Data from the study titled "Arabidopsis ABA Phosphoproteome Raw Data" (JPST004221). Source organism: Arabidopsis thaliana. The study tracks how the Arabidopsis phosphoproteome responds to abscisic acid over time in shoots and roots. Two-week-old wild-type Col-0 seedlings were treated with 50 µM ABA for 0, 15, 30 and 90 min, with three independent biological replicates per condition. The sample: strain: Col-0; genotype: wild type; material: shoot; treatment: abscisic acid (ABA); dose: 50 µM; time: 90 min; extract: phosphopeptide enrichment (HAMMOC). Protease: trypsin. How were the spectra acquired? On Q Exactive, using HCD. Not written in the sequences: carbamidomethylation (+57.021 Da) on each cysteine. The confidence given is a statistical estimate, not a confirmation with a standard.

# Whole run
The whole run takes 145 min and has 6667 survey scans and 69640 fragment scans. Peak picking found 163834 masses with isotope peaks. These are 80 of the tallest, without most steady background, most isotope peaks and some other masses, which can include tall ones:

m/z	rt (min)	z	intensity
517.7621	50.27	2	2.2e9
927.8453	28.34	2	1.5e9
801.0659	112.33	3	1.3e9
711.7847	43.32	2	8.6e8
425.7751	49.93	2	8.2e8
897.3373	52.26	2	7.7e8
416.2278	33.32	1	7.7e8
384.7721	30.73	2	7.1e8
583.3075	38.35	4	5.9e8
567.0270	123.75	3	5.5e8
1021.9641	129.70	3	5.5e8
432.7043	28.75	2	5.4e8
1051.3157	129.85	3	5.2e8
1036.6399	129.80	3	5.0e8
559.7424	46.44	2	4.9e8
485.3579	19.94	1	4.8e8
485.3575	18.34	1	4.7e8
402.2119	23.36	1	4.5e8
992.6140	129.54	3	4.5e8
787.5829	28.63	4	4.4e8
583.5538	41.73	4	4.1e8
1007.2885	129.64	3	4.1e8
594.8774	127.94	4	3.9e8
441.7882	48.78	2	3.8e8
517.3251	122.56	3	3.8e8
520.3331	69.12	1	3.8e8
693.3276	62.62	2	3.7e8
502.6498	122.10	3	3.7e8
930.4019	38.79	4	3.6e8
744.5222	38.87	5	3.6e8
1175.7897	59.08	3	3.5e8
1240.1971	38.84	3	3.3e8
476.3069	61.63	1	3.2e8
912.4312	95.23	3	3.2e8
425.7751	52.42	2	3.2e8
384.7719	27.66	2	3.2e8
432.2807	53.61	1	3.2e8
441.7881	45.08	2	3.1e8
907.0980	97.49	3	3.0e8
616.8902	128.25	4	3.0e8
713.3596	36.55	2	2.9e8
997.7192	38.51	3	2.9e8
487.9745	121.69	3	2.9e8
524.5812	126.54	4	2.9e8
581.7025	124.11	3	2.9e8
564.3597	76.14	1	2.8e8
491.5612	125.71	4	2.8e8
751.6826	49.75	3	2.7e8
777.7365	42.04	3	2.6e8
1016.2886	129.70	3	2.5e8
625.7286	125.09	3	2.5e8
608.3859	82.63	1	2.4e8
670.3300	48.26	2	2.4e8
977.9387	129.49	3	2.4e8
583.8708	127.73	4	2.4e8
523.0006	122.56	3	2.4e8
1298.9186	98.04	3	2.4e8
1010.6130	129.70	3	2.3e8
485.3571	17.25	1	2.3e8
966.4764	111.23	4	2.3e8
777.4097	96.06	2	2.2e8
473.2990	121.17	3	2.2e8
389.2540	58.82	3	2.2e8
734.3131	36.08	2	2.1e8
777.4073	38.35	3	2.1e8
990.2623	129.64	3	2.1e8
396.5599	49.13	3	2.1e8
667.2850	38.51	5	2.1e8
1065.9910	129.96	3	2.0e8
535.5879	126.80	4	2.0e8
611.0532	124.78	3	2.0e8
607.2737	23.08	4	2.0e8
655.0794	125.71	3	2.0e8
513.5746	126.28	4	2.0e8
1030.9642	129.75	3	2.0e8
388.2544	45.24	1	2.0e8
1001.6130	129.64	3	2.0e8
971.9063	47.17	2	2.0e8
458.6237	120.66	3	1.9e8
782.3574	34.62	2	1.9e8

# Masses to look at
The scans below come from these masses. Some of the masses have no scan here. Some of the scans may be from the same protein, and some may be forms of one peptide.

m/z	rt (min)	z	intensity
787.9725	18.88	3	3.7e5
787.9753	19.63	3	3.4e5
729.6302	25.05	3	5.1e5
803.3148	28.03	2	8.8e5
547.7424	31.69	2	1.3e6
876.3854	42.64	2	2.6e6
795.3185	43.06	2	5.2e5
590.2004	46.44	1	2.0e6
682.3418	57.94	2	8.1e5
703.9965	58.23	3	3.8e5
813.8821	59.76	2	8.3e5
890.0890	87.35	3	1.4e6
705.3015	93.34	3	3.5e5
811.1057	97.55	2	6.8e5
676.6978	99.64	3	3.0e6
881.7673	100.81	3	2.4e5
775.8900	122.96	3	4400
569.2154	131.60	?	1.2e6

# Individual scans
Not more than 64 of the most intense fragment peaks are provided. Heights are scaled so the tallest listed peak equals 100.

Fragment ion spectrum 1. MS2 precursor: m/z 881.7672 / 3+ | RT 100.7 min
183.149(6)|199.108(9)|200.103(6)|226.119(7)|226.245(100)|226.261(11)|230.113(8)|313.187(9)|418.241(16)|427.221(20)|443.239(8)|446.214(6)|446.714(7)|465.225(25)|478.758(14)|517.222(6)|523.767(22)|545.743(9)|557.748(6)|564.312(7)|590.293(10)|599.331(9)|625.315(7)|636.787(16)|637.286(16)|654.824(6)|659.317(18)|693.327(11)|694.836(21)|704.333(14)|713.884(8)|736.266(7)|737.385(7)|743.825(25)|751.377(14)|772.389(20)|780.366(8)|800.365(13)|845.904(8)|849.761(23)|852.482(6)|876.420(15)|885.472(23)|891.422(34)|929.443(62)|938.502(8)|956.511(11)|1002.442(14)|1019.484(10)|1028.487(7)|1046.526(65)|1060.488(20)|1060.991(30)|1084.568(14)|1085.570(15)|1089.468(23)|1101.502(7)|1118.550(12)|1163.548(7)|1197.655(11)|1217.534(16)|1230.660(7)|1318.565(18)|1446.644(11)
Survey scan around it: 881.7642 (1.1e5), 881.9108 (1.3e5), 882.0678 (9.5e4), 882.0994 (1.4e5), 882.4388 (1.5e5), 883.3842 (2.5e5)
Peak labels: 929.443: y9, 465.225: y9^2, 885.472: b8, 1089.468: y10, 772.389: b7, 427.221: b4, 1217.534: y11, 418.241: y4, 1085.570: b10 iso1, 1084.568: b10, 704.333: y7, 1446.644: y13, 1197.655: b11, 956.511: b9, 590.293: y6, 199.108: b2, 313.187: LAQ internal, 780.366: y14^2, 938.502: b9-H2O, 625.315: b6
Sequences that fit:
1. PTIDPTFLAQLQTQCPQNGDGSVR, secure, 99%
Protein: Peroxidase 71 (PER71, Q43387)

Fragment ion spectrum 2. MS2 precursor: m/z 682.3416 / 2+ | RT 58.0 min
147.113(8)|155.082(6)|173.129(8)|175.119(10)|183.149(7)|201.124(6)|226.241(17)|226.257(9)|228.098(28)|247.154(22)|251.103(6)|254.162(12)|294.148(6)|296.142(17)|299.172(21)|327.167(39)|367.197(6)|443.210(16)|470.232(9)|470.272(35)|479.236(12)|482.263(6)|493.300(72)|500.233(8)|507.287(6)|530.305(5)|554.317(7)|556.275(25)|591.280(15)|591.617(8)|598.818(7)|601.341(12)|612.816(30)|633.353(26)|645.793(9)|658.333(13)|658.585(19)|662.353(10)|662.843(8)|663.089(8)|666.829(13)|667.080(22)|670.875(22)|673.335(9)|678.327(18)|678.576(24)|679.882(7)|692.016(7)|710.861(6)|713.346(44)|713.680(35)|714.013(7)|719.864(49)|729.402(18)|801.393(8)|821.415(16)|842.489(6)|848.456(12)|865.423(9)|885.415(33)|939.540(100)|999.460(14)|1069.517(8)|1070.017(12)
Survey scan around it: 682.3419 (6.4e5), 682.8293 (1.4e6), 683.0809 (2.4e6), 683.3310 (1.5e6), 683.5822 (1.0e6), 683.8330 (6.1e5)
Peak labels: 939.540: y8, 327.167: b4-H3PO4, 470.272: y8^2, 228.098: b3-H3PO4, 633.353: prec-H3PO4^2, 729.402: y6, 601.341: y5, 175.119: y1, 673.335: prec-H2O^2, 554.317: y10-H3PO4^2, 842.489: y7, 530.305: y4
Sequences that fit:
1. TGS[Phospho]VPIQANQLR, probable, 90%
2. T[Phospho]GSVPIQANQLR, outside chance, 5%
The fragments leave the site open.
Protein: Uncharacterized protein (C24_LOCUS2055, A0A5S9V9H2)

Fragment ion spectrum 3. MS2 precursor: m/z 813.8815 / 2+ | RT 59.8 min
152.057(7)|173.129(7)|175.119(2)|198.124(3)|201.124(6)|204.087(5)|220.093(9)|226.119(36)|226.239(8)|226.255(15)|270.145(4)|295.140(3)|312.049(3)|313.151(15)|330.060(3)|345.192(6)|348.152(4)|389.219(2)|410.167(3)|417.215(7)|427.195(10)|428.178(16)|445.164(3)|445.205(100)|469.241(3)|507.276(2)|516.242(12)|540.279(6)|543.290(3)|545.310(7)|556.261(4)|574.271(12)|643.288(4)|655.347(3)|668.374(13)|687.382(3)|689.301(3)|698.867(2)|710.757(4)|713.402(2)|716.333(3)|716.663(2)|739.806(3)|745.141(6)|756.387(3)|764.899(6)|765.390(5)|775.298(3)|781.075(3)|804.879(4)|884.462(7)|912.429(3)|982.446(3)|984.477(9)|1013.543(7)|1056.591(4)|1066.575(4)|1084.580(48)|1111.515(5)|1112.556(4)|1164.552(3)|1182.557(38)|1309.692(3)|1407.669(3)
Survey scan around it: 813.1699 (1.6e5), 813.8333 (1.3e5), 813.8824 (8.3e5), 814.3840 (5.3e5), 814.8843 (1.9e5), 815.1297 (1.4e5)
Peak labels: 445.205: y4, 1084.580: b11-H3PO4, 1182.557: b11, 226.119: PQ internal, 428.178: y4-NH3, 313.151: PQS internal, 516.242: y5, 427.195: y4-H2O, 220.093: y2, 984.477: y10, 417.215: b4-H3PO4, 545.310: b5-H3PO4, 173.129: a2, 1013.543: b10-H3PO4, 540.279: PATQAA internal, 201.124: b2, 764.899: prec-H3PO4^2, 1111.515: b10, 270.145: b3-H3PO4, 804.879: prec-H2O^2, 348.152: y3, 556.261: b10^2, 643.288: b5, 295.140: PQS-H2O internal, 198.124: PQ-CO internal, 1407.669: b13, 655.347: b13-H3PO4^2, 469.241: PATQA internal, 1309.692: b13-H3PO4, 912.429: b8, 1164.552: b11-H2O, 713.402: b7-H3PO4, 507.276: b10-H3PO4^2, 698.867: b14-H3PO4^2
Sequences that fit:
1. SLS[Phospho]FKPATQAAPQSN, probable, 95%
2. S[Phospho]LSFKPATQAAPQSN, outside chance, 5%
The fragments leave the site open.
Protein: Zinc finger CCCH domain-containing protein 47 (At3g55980, Q93ZS9)

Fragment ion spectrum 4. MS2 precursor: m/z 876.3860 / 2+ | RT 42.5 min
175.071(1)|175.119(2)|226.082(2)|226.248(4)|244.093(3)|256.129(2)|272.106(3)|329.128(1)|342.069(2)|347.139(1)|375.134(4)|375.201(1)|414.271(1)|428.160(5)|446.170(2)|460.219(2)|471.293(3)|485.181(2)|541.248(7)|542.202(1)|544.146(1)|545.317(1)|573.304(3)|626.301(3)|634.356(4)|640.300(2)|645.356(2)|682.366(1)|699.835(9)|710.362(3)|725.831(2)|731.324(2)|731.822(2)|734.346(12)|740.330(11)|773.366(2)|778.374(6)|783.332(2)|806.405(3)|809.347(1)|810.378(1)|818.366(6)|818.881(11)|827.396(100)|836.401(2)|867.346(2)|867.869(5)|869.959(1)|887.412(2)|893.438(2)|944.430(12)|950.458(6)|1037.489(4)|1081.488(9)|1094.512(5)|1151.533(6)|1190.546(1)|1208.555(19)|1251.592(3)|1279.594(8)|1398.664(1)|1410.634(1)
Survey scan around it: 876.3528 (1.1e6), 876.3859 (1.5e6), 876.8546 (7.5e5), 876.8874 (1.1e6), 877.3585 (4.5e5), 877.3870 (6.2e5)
Peak labels: 827.396: prec-H3PO4^2, 734.346: y14-H3PO4^2, 944.430: y9, 1081.488: y10, 699.835: y13^2, 541.248: y10^2, 867.869: prec-NH3^2, 710.362: b7-H3PO4, 626.301: y12^2, 573.304: b6-H3PO4, 1251.592: y12, 175.119: y1, 485.181: S[Phospho]FGI internal, 460.219: b5-H3PO4, 783.332: y14^2, 256.129: b3-H3PO4, 887.412: y8, 773.366: y7, 1398.664: y13
Sequences that fit:
1. SVS[Phospho]FGIHGNNNNNAAR, secure, 98%
Protein: Zinc finger CCCH domain-containing protein 47 (At3g55980, Q93ZS9)

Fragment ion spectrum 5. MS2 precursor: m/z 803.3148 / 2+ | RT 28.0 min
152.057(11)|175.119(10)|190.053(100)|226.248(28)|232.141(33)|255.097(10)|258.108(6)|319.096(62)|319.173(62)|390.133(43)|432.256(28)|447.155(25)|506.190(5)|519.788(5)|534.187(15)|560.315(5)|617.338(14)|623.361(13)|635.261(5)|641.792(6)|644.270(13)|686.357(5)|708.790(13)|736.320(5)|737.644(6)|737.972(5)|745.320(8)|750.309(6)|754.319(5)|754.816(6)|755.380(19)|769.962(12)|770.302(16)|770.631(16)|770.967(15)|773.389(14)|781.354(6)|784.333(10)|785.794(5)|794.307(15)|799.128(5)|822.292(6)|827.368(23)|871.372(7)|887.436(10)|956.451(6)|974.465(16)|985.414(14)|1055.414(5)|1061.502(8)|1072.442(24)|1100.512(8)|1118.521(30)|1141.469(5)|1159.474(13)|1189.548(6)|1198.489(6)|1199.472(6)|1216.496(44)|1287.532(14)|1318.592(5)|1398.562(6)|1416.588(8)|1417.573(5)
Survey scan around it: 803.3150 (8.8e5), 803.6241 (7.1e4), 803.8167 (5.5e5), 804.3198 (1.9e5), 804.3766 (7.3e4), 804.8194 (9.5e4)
Peak labels: 190.053: b1, 319.096: b2, 319.173: y3, 1216.496: y12, 390.133: b3, 232.141: y2, 1118.521: y12-H3PO4, 432.256: y4, 447.155: b4, 1072.442: y10, 974.465: y10-H3PO4, 534.187: b5, 794.307: prec-H2O^2, 985.414: y9, 773.389: y8-H3PO4, 1287.532: y13, 617.338: y6, 708.790: y14^2, 644.270: y13^2, 1159.474: y11, 887.436: y9-H3PO4, 255.097: b2-CH4SO, 784.333: y7, 175.119: y1, 1061.502: y11-H3PO4, 1416.588: y14, 871.372: y8, 1198.489: y12-H2O, 822.292: b8, 1199.472: y12-NH3, 1189.548: y13-H3PO4, 1398.562: y14-H2O, 258.108: EAG internal, 1318.592: y14-H3PO4, 560.315: y5, 635.261: y13-H2O^2, 1141.469: y11-H2O, 686.357: y7-H3PO4, 1055.414: y10-NH3, 506.190: a5
Sequences that fit:
1. [Acetyl]-M[Oxidation]EAGSSNSS[Phospho]GQLSGR, secure, 99%
Protein: Guanine nucleotide-binding protein subunit gamma 2 (GG2, Q93V47)

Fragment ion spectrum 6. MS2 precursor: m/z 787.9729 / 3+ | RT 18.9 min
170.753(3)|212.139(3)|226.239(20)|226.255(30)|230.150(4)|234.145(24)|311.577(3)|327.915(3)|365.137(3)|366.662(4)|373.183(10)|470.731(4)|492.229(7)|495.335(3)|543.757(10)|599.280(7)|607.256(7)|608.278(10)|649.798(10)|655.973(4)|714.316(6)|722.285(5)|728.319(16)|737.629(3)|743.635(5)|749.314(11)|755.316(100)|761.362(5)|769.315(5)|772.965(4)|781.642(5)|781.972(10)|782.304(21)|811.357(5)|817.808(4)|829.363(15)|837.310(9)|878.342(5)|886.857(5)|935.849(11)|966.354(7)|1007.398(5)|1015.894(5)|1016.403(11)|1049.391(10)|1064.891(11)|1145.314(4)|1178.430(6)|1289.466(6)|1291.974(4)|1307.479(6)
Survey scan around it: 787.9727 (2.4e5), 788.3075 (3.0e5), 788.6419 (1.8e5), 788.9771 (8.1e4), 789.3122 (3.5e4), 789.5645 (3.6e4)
Peak labels: 755.316: prec-H3PO4^3, 234.145: y2, 782.304: prec-NH3^3, 728.319: b6, 829.363: b7, 1016.403: b17-H3PO4^2 iso1, 935.849: b15^2, 1064.891: b17^2, 1049.391: y9-H3PO4, 781.972: prec-H2O^3, 608.278: b10^2, 373.183: b3, 649.798: b11-H3PO4^2, 543.757: b9^2, 837.310: y7, 966.354: y8, 599.280: b5, 492.229: y4, 607.256: y5, 714.316: b12-H3PO4^2, 1178.430: y10-H3PO4, 1307.479: y11-H3PO4, 811.357: b7-H2O, 1015.894: b17-H3PO4^2, 886.857: b15-H3PO4^2, 878.342: b14^2, 722.285: y6, 817.808: y13^2, 230.150: TK internal, 212.139: TK-H2O internal
Sequences that fit:
1. RSEPEETKEET[Phospho]EDDDEESK, secure, 99%
Protein: Srp40 C-terminal domain-containing protein (At5g57120, A0A178UMD7)

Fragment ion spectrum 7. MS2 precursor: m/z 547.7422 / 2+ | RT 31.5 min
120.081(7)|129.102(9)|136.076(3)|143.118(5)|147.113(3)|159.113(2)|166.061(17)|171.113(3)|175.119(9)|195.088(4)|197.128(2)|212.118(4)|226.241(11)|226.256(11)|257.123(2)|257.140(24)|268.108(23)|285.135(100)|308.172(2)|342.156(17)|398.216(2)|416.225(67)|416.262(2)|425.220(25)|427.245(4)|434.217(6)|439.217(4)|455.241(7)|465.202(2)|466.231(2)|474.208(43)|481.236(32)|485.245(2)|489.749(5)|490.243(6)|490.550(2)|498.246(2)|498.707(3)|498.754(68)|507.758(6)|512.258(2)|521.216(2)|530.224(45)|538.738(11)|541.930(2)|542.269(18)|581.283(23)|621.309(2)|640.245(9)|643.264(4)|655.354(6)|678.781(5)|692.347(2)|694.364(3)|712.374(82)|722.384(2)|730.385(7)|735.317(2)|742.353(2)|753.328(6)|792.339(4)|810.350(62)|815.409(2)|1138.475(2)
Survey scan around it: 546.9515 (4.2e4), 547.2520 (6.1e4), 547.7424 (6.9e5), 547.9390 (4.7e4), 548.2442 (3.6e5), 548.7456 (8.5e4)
Peak labels: 285.135: b2, 712.374: y8-H3PO4, 498.754: prec-H3PO4^2, 416.225: y4, 810.350: y8, 474.208: y9^2, 425.220: y9-H3PO4^2, 257.140: a2, 581.283: b6-H3PO4, 542.269: y6-H3PO4, 342.156: b3, 538.738: prec-H2O^2, 640.245: y6, 175.119: y1, 455.241: b4, 120.081: imm F, 655.354: y7-H3PO4, 753.328: y7, 143.118: GI-CO internal, 427.245: a4, 195.088: HG internal, 792.339: y8-H2O, 171.113: GI internal, 465.202: y9-H2O^2, 485.245: y5-H3PO4, 512.258: b5, 308.172: HGI internal, 398.216: y4-H2O, 735.317: y7-H2O
Sequences that fit:
1. FHGIGS[Phospho]PGSR, secure, 99%
Protein: U-box domain-containing protein 33 (PUB33, Q8GUH1)

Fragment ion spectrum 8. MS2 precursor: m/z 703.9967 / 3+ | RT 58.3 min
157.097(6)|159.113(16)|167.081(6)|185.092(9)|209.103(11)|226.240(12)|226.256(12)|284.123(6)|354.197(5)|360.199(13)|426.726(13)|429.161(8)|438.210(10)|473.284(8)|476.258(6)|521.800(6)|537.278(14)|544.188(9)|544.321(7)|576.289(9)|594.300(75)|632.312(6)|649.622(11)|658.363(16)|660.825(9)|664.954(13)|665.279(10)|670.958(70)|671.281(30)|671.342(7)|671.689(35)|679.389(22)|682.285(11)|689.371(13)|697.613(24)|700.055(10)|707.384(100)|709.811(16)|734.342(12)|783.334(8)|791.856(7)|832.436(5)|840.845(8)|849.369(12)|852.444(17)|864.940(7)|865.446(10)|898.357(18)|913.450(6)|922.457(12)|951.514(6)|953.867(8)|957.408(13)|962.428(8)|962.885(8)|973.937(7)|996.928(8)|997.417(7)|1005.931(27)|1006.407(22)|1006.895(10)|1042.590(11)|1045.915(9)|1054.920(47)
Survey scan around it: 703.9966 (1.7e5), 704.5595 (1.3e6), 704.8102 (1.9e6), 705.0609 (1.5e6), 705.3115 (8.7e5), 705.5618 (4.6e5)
Peak labels: 922.457: y19^2, 1042.590: y10, 865.446: y18^2 iso1, 973.937: b20-NH3^2, 864.940: y18^2, 671.342: prec-H3PO4^3, 521.800: y10^2, 913.450: y19-H2O^2, 284.123: b3-H3PO4
Sequences that fit:
1. S[Phospho]VDGGGESADLPGKGETINVK, uncertain, 60%
Protein: Ras-related protein RABA1a (RABA1A, P28185), if the peptide is right

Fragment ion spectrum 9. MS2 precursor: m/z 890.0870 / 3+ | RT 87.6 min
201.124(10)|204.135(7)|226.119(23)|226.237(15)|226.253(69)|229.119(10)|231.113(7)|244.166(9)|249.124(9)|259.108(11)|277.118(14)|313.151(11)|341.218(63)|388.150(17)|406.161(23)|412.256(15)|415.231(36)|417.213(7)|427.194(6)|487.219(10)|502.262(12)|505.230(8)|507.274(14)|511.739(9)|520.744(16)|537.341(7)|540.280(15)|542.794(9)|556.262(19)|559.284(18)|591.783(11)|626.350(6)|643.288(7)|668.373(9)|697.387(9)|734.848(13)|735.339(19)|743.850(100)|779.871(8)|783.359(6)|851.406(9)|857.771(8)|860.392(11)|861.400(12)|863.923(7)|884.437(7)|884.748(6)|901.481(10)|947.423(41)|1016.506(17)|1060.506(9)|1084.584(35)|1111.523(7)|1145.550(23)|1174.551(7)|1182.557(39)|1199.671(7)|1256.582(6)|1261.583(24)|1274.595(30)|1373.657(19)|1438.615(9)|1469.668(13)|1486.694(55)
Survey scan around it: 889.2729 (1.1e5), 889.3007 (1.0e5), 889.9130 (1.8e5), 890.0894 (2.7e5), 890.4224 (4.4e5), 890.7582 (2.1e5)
Compared with scan 3, the neutral mass is about 1041.49 Da heavier. The peaks in common include that scan's b2, b5, b10, b10^2 and b11. Shifted by that mass: that scan's y2 to 1261.583 (y12 here), y4 to 1486.694 (y14 here).
Peak labels: 743.850: y14^2, 1486.694: y14, 947.423: y9, 1182.557: b11, 415.231: y4, 1084.584: b11-H3PO4, 1261.583: y12, 226.119: PQ internal, 556.262: b10^2, 735.339: y14-NH3^2, 559.284: y6, 520.744: b9^2, 540.280: PQSNL internal, 507.274: b10-H3PO4^2, 734.848: y14-H2O^2, 1469.668: y14-NH3, 861.400: y8 iso1, 502.262: y5, 591.783: b11^2, 860.392: y8, 313.151: PQS internal, 201.124: b2, 511.739: b9-H2O^2, 1060.506: y10, 542.794: b11-H3PO4^2, 417.213: b4-H3PO4, 1111.523: b10, 643.288: b5, 1174.551: y11, 204.135: y2, 427.194: PQSN internal
Sequences that fit:
1. SLS[Phospho]FKPATQAAPQSNLSDWGSPNGK, favoured, 65%
2. S[Phospho]LSFKPATQAAPQSNLSDWGSPNGK, outside chance, 30%
The fragments leave the site open.
Protein: Zinc finger CCCH domain-containing protein 47 (At3g55980, Q93ZS9)

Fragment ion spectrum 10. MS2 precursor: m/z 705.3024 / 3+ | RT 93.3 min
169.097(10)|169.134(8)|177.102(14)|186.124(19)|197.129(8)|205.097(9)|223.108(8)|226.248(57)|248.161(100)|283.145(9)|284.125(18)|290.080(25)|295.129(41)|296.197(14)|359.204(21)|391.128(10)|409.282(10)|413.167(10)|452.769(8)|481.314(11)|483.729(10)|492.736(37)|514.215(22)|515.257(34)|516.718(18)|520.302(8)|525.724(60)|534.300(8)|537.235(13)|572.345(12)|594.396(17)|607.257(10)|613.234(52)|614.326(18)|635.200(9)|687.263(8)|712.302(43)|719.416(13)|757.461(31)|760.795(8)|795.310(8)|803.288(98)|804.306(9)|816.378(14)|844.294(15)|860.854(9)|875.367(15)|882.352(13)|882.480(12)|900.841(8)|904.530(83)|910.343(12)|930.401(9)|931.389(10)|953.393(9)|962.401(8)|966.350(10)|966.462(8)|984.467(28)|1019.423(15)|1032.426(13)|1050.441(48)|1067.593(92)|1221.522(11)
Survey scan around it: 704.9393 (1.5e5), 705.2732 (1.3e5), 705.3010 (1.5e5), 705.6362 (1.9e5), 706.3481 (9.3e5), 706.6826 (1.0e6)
Peak labels: 613.234: y5, 712.302: y6, 515.257: y5-H3PO4, 359.204: y3, 614.326: y6-H3PO4, 875.367: y7, 1019.423: y9, 177.102: a2, 1221.522: b12-H2O, 931.389: b9-NH3, 930.401: b9-H2O, 205.097: b2, 962.401: y8
Sequences that fit:
1. GFGNNVEETFGSYVSS[Phospho]PSR, favoured, 75%
2. GFGNNVEETFGSYVS[Phospho]SPSR, outside chance, 10%
The fragments leave the site open.
Protein: Zinc finger CCCH domain-containing protein 47 (At3g55980, Q93ZS9)

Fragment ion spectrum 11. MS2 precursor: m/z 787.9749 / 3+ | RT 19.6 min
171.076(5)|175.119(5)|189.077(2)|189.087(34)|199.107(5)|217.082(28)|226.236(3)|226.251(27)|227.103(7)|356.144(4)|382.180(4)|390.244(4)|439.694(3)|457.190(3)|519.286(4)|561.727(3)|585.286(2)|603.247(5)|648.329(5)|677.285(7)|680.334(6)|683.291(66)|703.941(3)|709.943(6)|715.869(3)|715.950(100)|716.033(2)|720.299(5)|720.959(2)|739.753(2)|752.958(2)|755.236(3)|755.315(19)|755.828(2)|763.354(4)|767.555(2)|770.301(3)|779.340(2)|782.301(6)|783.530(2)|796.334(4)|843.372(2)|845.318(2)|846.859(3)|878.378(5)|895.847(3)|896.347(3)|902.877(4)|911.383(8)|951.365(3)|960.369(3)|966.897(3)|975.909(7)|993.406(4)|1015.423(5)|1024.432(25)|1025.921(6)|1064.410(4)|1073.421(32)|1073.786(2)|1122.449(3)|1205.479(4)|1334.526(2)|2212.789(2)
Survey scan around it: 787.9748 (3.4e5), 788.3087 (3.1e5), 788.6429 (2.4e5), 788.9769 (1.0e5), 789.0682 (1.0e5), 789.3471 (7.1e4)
Peak labels: 715.950: y17^3, 189.087: a2, 1073.421: y17^2, 217.082: b2, 1024.432: y17-H3PO4^2, 755.315: prec-H3PO4^3, 911.383: y15-H3PO4^2, 227.103: EP internal, 975.909: y16-H3PO4^2, 782.301: prec-NH3^3, 878.378: y7, 199.107: EP-CO internal, 603.247: y10-H3PO4^2, 175.119: y1, 648.329: y5, 356.144: EPE internal, 993.406: y8, 1064.410: y17-H2O^2, 390.244: y3, 1205.479: y10-H3PO4, 796.334: y13-H3PO4^2, 763.354: y6, 519.286: y4, 382.180: y6^2, 896.347: y14^2 iso1, 457.190: b8-NH3^2, 439.694: y7^2, 951.365: y15-H2O^2, 846.859: y14-H3PO4^2, 1122.449: y9, 895.847: y14^2, 561.727: y9^2, 960.369: y15^2, 845.318: y13^2, 585.286: PEETK internal, 1334.526: y11-H3PO4
Sequences that fit:
1. SEPEETKEET[Phospho]EDDDEESKR, secure, 99%
Protein: Srp40 C-terminal domain-containing protein (At5g57120, A0A178UMD7)

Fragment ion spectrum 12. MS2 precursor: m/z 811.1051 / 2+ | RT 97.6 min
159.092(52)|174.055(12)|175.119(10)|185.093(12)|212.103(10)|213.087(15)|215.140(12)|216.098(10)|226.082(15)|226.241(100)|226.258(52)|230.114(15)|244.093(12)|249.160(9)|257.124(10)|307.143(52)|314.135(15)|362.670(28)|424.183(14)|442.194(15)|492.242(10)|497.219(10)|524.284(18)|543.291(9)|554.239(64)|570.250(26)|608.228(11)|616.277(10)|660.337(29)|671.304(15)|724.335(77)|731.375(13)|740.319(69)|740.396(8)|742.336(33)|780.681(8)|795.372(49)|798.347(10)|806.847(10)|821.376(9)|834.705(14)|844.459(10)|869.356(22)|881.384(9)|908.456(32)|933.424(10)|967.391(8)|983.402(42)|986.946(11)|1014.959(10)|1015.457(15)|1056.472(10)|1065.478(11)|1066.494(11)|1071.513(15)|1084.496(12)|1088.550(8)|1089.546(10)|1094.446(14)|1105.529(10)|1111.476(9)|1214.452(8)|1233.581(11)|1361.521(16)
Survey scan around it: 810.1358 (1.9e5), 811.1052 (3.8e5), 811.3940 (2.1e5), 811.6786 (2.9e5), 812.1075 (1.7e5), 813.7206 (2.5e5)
Peak labels: nothing assigned
Sequences that fit: not identified

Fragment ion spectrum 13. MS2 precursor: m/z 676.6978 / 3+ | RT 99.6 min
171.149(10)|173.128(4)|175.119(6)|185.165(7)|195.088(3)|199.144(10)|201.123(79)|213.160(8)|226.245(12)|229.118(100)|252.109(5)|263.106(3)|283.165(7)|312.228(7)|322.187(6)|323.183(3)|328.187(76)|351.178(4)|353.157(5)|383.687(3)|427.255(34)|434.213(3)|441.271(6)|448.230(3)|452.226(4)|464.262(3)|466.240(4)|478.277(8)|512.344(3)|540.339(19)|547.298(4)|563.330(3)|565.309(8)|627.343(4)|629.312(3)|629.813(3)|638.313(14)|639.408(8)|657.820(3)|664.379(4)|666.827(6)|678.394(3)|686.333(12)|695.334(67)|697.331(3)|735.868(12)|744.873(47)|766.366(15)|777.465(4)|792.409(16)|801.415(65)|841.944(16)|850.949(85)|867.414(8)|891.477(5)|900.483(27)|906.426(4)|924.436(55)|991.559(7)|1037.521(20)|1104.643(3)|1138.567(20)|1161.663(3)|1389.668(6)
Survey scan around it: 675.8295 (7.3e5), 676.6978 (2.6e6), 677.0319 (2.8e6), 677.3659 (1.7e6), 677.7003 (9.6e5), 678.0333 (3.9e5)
Peak labels: 229.118: b2, 850.949: y17^2, 201.123: a2, 328.187: b3, 695.334: y6, 801.415: y16^2, 924.436: y9, 744.873: y15^2, 427.255: b4, 900.483: y18^2, 1037.521: y10, 1138.567: y11, 540.339: b5, 841.944: y17-H2O^2, 792.409: y16-H2O^2, 766.366: y7, 638.313: y5, 686.333: y14-H2O^2, 735.868: y15-H2O^2, 199.144: VV internal, 171.149: VV-CO internal, 478.277: y4, 867.414: y8, 213.160: LV internal, 639.408: b6, 185.165: LV-CO internal, 991.559: b10, 312.228: LVV internal, 175.119: y1, 322.187: y2, 1389.668: y14, 666.827: y13^2, 891.477: y18-H2O^2, 353.157: GGHT internal, 252.109: GGH internal, 351.178: VGGH internal, 906.426: y9-H2O, 629.813: y12-H2O^2 iso1, 1161.663: b12, 657.820: y13-H2O^2, 1104.643: b11, 434.213: y8^2, 512.344: a5, 629.312: y12-H2O^2, 383.687: y7^2, 195.088: GH internal
Sequences that fit:
1. DLVVLVGGHTIGTAGCGVFR, secure, 99%
Protein: Peroxidase 71 (PER71, Q43387)

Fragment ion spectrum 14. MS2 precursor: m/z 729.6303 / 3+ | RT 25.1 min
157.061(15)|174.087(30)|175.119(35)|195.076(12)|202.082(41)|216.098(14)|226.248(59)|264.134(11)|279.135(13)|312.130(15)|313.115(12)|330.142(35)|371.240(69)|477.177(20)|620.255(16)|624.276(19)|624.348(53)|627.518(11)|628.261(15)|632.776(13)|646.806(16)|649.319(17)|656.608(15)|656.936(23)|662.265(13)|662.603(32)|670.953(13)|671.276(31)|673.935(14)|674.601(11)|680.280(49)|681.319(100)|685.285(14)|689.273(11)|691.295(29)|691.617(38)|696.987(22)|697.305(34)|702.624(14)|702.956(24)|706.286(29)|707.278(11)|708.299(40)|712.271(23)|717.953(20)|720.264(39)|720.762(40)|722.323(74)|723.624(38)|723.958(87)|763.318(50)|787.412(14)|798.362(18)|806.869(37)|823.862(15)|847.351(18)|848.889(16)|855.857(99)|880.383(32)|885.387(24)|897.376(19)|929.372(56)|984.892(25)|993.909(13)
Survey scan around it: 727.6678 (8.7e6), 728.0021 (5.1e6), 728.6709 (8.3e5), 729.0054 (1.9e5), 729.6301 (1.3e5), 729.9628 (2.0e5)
Peak labels: 855.857: y14^2, 723.958: prec-NH3^3, 722.323: y6, 371.240: y3, 929.372: y15^2, 624.348: y6-H3PO4, 763.318: y12^2, 202.082: b2, 708.299: prec-CH4SO^3, 691.617: y17^3, 723.624: prec-H2O^3, 806.869: y14-H3PO4^2, 330.142: b3, 175.119: y1, 880.383: y15-H3PO4^2, 662.603: y16^3, 174.087: a2, 984.892: y16-NH3^2, 885.387: y7, 477.177: b4, 897.376: y15-CH4SO^2, 847.351: y14-NH3^2, 823.862: y14-CH4SO^2, 312.130: b3-H2O, 216.098: SQ internal, 787.412: y7-H3PO4, 632.776: y10^2, 313.115: b3-NH3
Sequences that fit:
1. NSQM[Oxidation]GQNM[Oxidation]NQHYPSS[Phospho]PVR, probable, 85%
2. NSQM[Oxidation]GQNM[Oxidation]NQHYPS[Phospho]SPVR, outside chance, 10%
The fragments leave the site open.
Protein: Zinc finger CCCH domain-containing protein 47 (At3g55980, Q93ZS9)

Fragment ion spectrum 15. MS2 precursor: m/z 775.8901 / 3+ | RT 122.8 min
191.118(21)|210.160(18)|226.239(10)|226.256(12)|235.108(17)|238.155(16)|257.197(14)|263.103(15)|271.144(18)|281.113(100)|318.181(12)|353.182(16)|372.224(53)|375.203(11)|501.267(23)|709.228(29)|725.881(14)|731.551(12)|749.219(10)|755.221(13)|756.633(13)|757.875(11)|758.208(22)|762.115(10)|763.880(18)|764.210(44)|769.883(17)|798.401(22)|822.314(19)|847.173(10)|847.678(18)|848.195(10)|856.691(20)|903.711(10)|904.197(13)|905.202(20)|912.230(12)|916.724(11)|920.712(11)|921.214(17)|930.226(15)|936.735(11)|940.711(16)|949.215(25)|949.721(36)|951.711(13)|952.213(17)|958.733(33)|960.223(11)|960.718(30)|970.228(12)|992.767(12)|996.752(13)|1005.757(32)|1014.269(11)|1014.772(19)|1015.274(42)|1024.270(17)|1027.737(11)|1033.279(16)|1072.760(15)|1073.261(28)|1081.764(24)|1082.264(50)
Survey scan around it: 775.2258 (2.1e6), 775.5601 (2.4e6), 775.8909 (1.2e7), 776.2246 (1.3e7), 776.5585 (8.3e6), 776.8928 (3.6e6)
Peak labels: nothing assigned
Sequences that fit: none found

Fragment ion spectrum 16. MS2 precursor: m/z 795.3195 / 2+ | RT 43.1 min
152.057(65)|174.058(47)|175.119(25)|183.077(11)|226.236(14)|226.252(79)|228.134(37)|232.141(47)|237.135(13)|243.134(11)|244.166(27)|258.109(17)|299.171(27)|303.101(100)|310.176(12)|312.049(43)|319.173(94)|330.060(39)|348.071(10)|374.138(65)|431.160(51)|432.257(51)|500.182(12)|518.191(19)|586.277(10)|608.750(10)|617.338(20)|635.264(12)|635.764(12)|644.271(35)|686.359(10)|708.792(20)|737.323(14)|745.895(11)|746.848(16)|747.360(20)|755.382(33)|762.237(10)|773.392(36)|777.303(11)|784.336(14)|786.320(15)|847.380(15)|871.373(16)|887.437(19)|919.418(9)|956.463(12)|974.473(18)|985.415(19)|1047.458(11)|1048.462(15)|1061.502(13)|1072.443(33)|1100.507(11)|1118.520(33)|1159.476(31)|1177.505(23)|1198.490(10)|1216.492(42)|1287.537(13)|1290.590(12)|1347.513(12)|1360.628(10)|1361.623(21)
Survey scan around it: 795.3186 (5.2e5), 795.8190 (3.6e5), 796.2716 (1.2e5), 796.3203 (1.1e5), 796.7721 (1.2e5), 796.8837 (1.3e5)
Compared with scan 5, the neutral mass is about 15.99 Da lighter. Shared peaks include scan 5's y8, y9, y10, y11, y12, y13, y13^2 and y14^2. Moved by the same mass: that scan's b1 to 174.058, b2 to 303.101, b3 to 374.138, b4 to 431.160, b5 to 518.191.
Peak labels: 303.101: b2, 319.173: y3, 374.138: b3, 431.160: b4, 432.257: y4, 174.058: b1, 232.141: y2, 1216.492: y12, 773.392: y8-H3PO4, 644.271: y13^2, 1072.443: y10, 1118.520: y12-H3PO4, 1159.476: y11, 299.171: GQL internal, 175.119: y1, 617.338: y6, 708.792: y14^2, 985.415: y9, 518.191: b5, 887.437: y9-H3PO4, 974.473: y10-H3PO4, 258.109: EAG internal, 871.373: y8, 784.336: y7, 1061.502: y11-H3PO4, 1287.537: y13, 635.764: y13-H2O^2 iso1, 500.182: b5-H2O, 635.264: y13-H2O^2, 608.750: y12^2, 686.359: y7-H3PO4, 1198.490: y12-H2O
Sequences that fit:
1. [Acetyl]-MEAGSSNSS[Phospho]GQLSGR, secure, 98%
Protein: Guanine nucleotide-binding protein subunit gamma 2 (GG2, Q93V47)

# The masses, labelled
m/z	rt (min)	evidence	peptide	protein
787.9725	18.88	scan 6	RSEPEETKEET[Phospho]EDDDEESK	Srp40 C-terminal domain-containing protein (A0A178UMD7)
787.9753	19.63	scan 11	SEPEETKEET[Phospho]EDDDEESKR	Srp40 C-terminal domain-containing protein (A0A178UMD7)
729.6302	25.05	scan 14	NSQM[Oxidation]GQNM[Oxidation]NQHYPSS[Phospho]PVR (site uncertain)	At3g55980
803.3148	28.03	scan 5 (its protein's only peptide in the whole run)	[Acetyl]-M[Oxidation]EAGSSNSS[Phospho]GQLSGR	GG2 (rests on one peptide)
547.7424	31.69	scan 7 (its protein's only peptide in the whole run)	FHGIGS[Phospho]PGSR	PUB33 (rests on one peptide)
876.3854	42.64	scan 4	SVS[Phospho]FGIHGNNNNNAAR	At3g55980
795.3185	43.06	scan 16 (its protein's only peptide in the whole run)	[Acetyl]-MEAGSSNSS[Phospho]GQLSGR	GG2 (rests on one peptide)
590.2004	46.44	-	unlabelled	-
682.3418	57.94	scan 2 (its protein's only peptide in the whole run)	TGS[Phospho]VPIQANQLR (site uncertain)	Uncharacterized protein (A0A5S9V9H2) (rests on one peptide)
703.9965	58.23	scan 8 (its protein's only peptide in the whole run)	S[Phospho]VDGGGESADLPGKGETINVK (uncertain)	RABA1A, if the peptide is right (rests on one peptide)
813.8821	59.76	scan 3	SLS[Phospho]FKPATQAAPQSN (site uncertain)	At3g55980
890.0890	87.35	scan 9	SLS[Phospho]FKPATQAAPQSNLSDWGSPNGK (site uncertain)	At3g55980
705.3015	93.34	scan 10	GFGNNVEETFGSYVSS[Phospho]PSR (site uncertain)	At3g55980
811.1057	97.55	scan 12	unlabelled	-
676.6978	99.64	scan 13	DLVVLVGGHTIGTAGCGVFR	PER71
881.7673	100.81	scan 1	PTIDPTFLAQLQTQCPQNGDGSVR	PER71
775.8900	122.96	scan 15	unlabelled	-
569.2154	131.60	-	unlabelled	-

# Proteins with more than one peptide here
- Scans 1 and 13: 2 peptides of Peroxidase 71 (PER71, Q43387). These scans cover residues 189-208 and 221-244 of its 328 residues.
- Scans 3, 4, 9, 10 and 14: 5 peptides of Zinc finger CCCH domain-containing protein 47 (At3g55980, Q93ZS9). These scans cover residues 409-445, 475-499 and 515-530 of its 580 residues.
- Scans 6 and 11: 2 peptides of Srp40 C-terminal domain-containing protein (At5g57120, A0A178UMD7). These scans cover residues 179-198 of its 330 residues.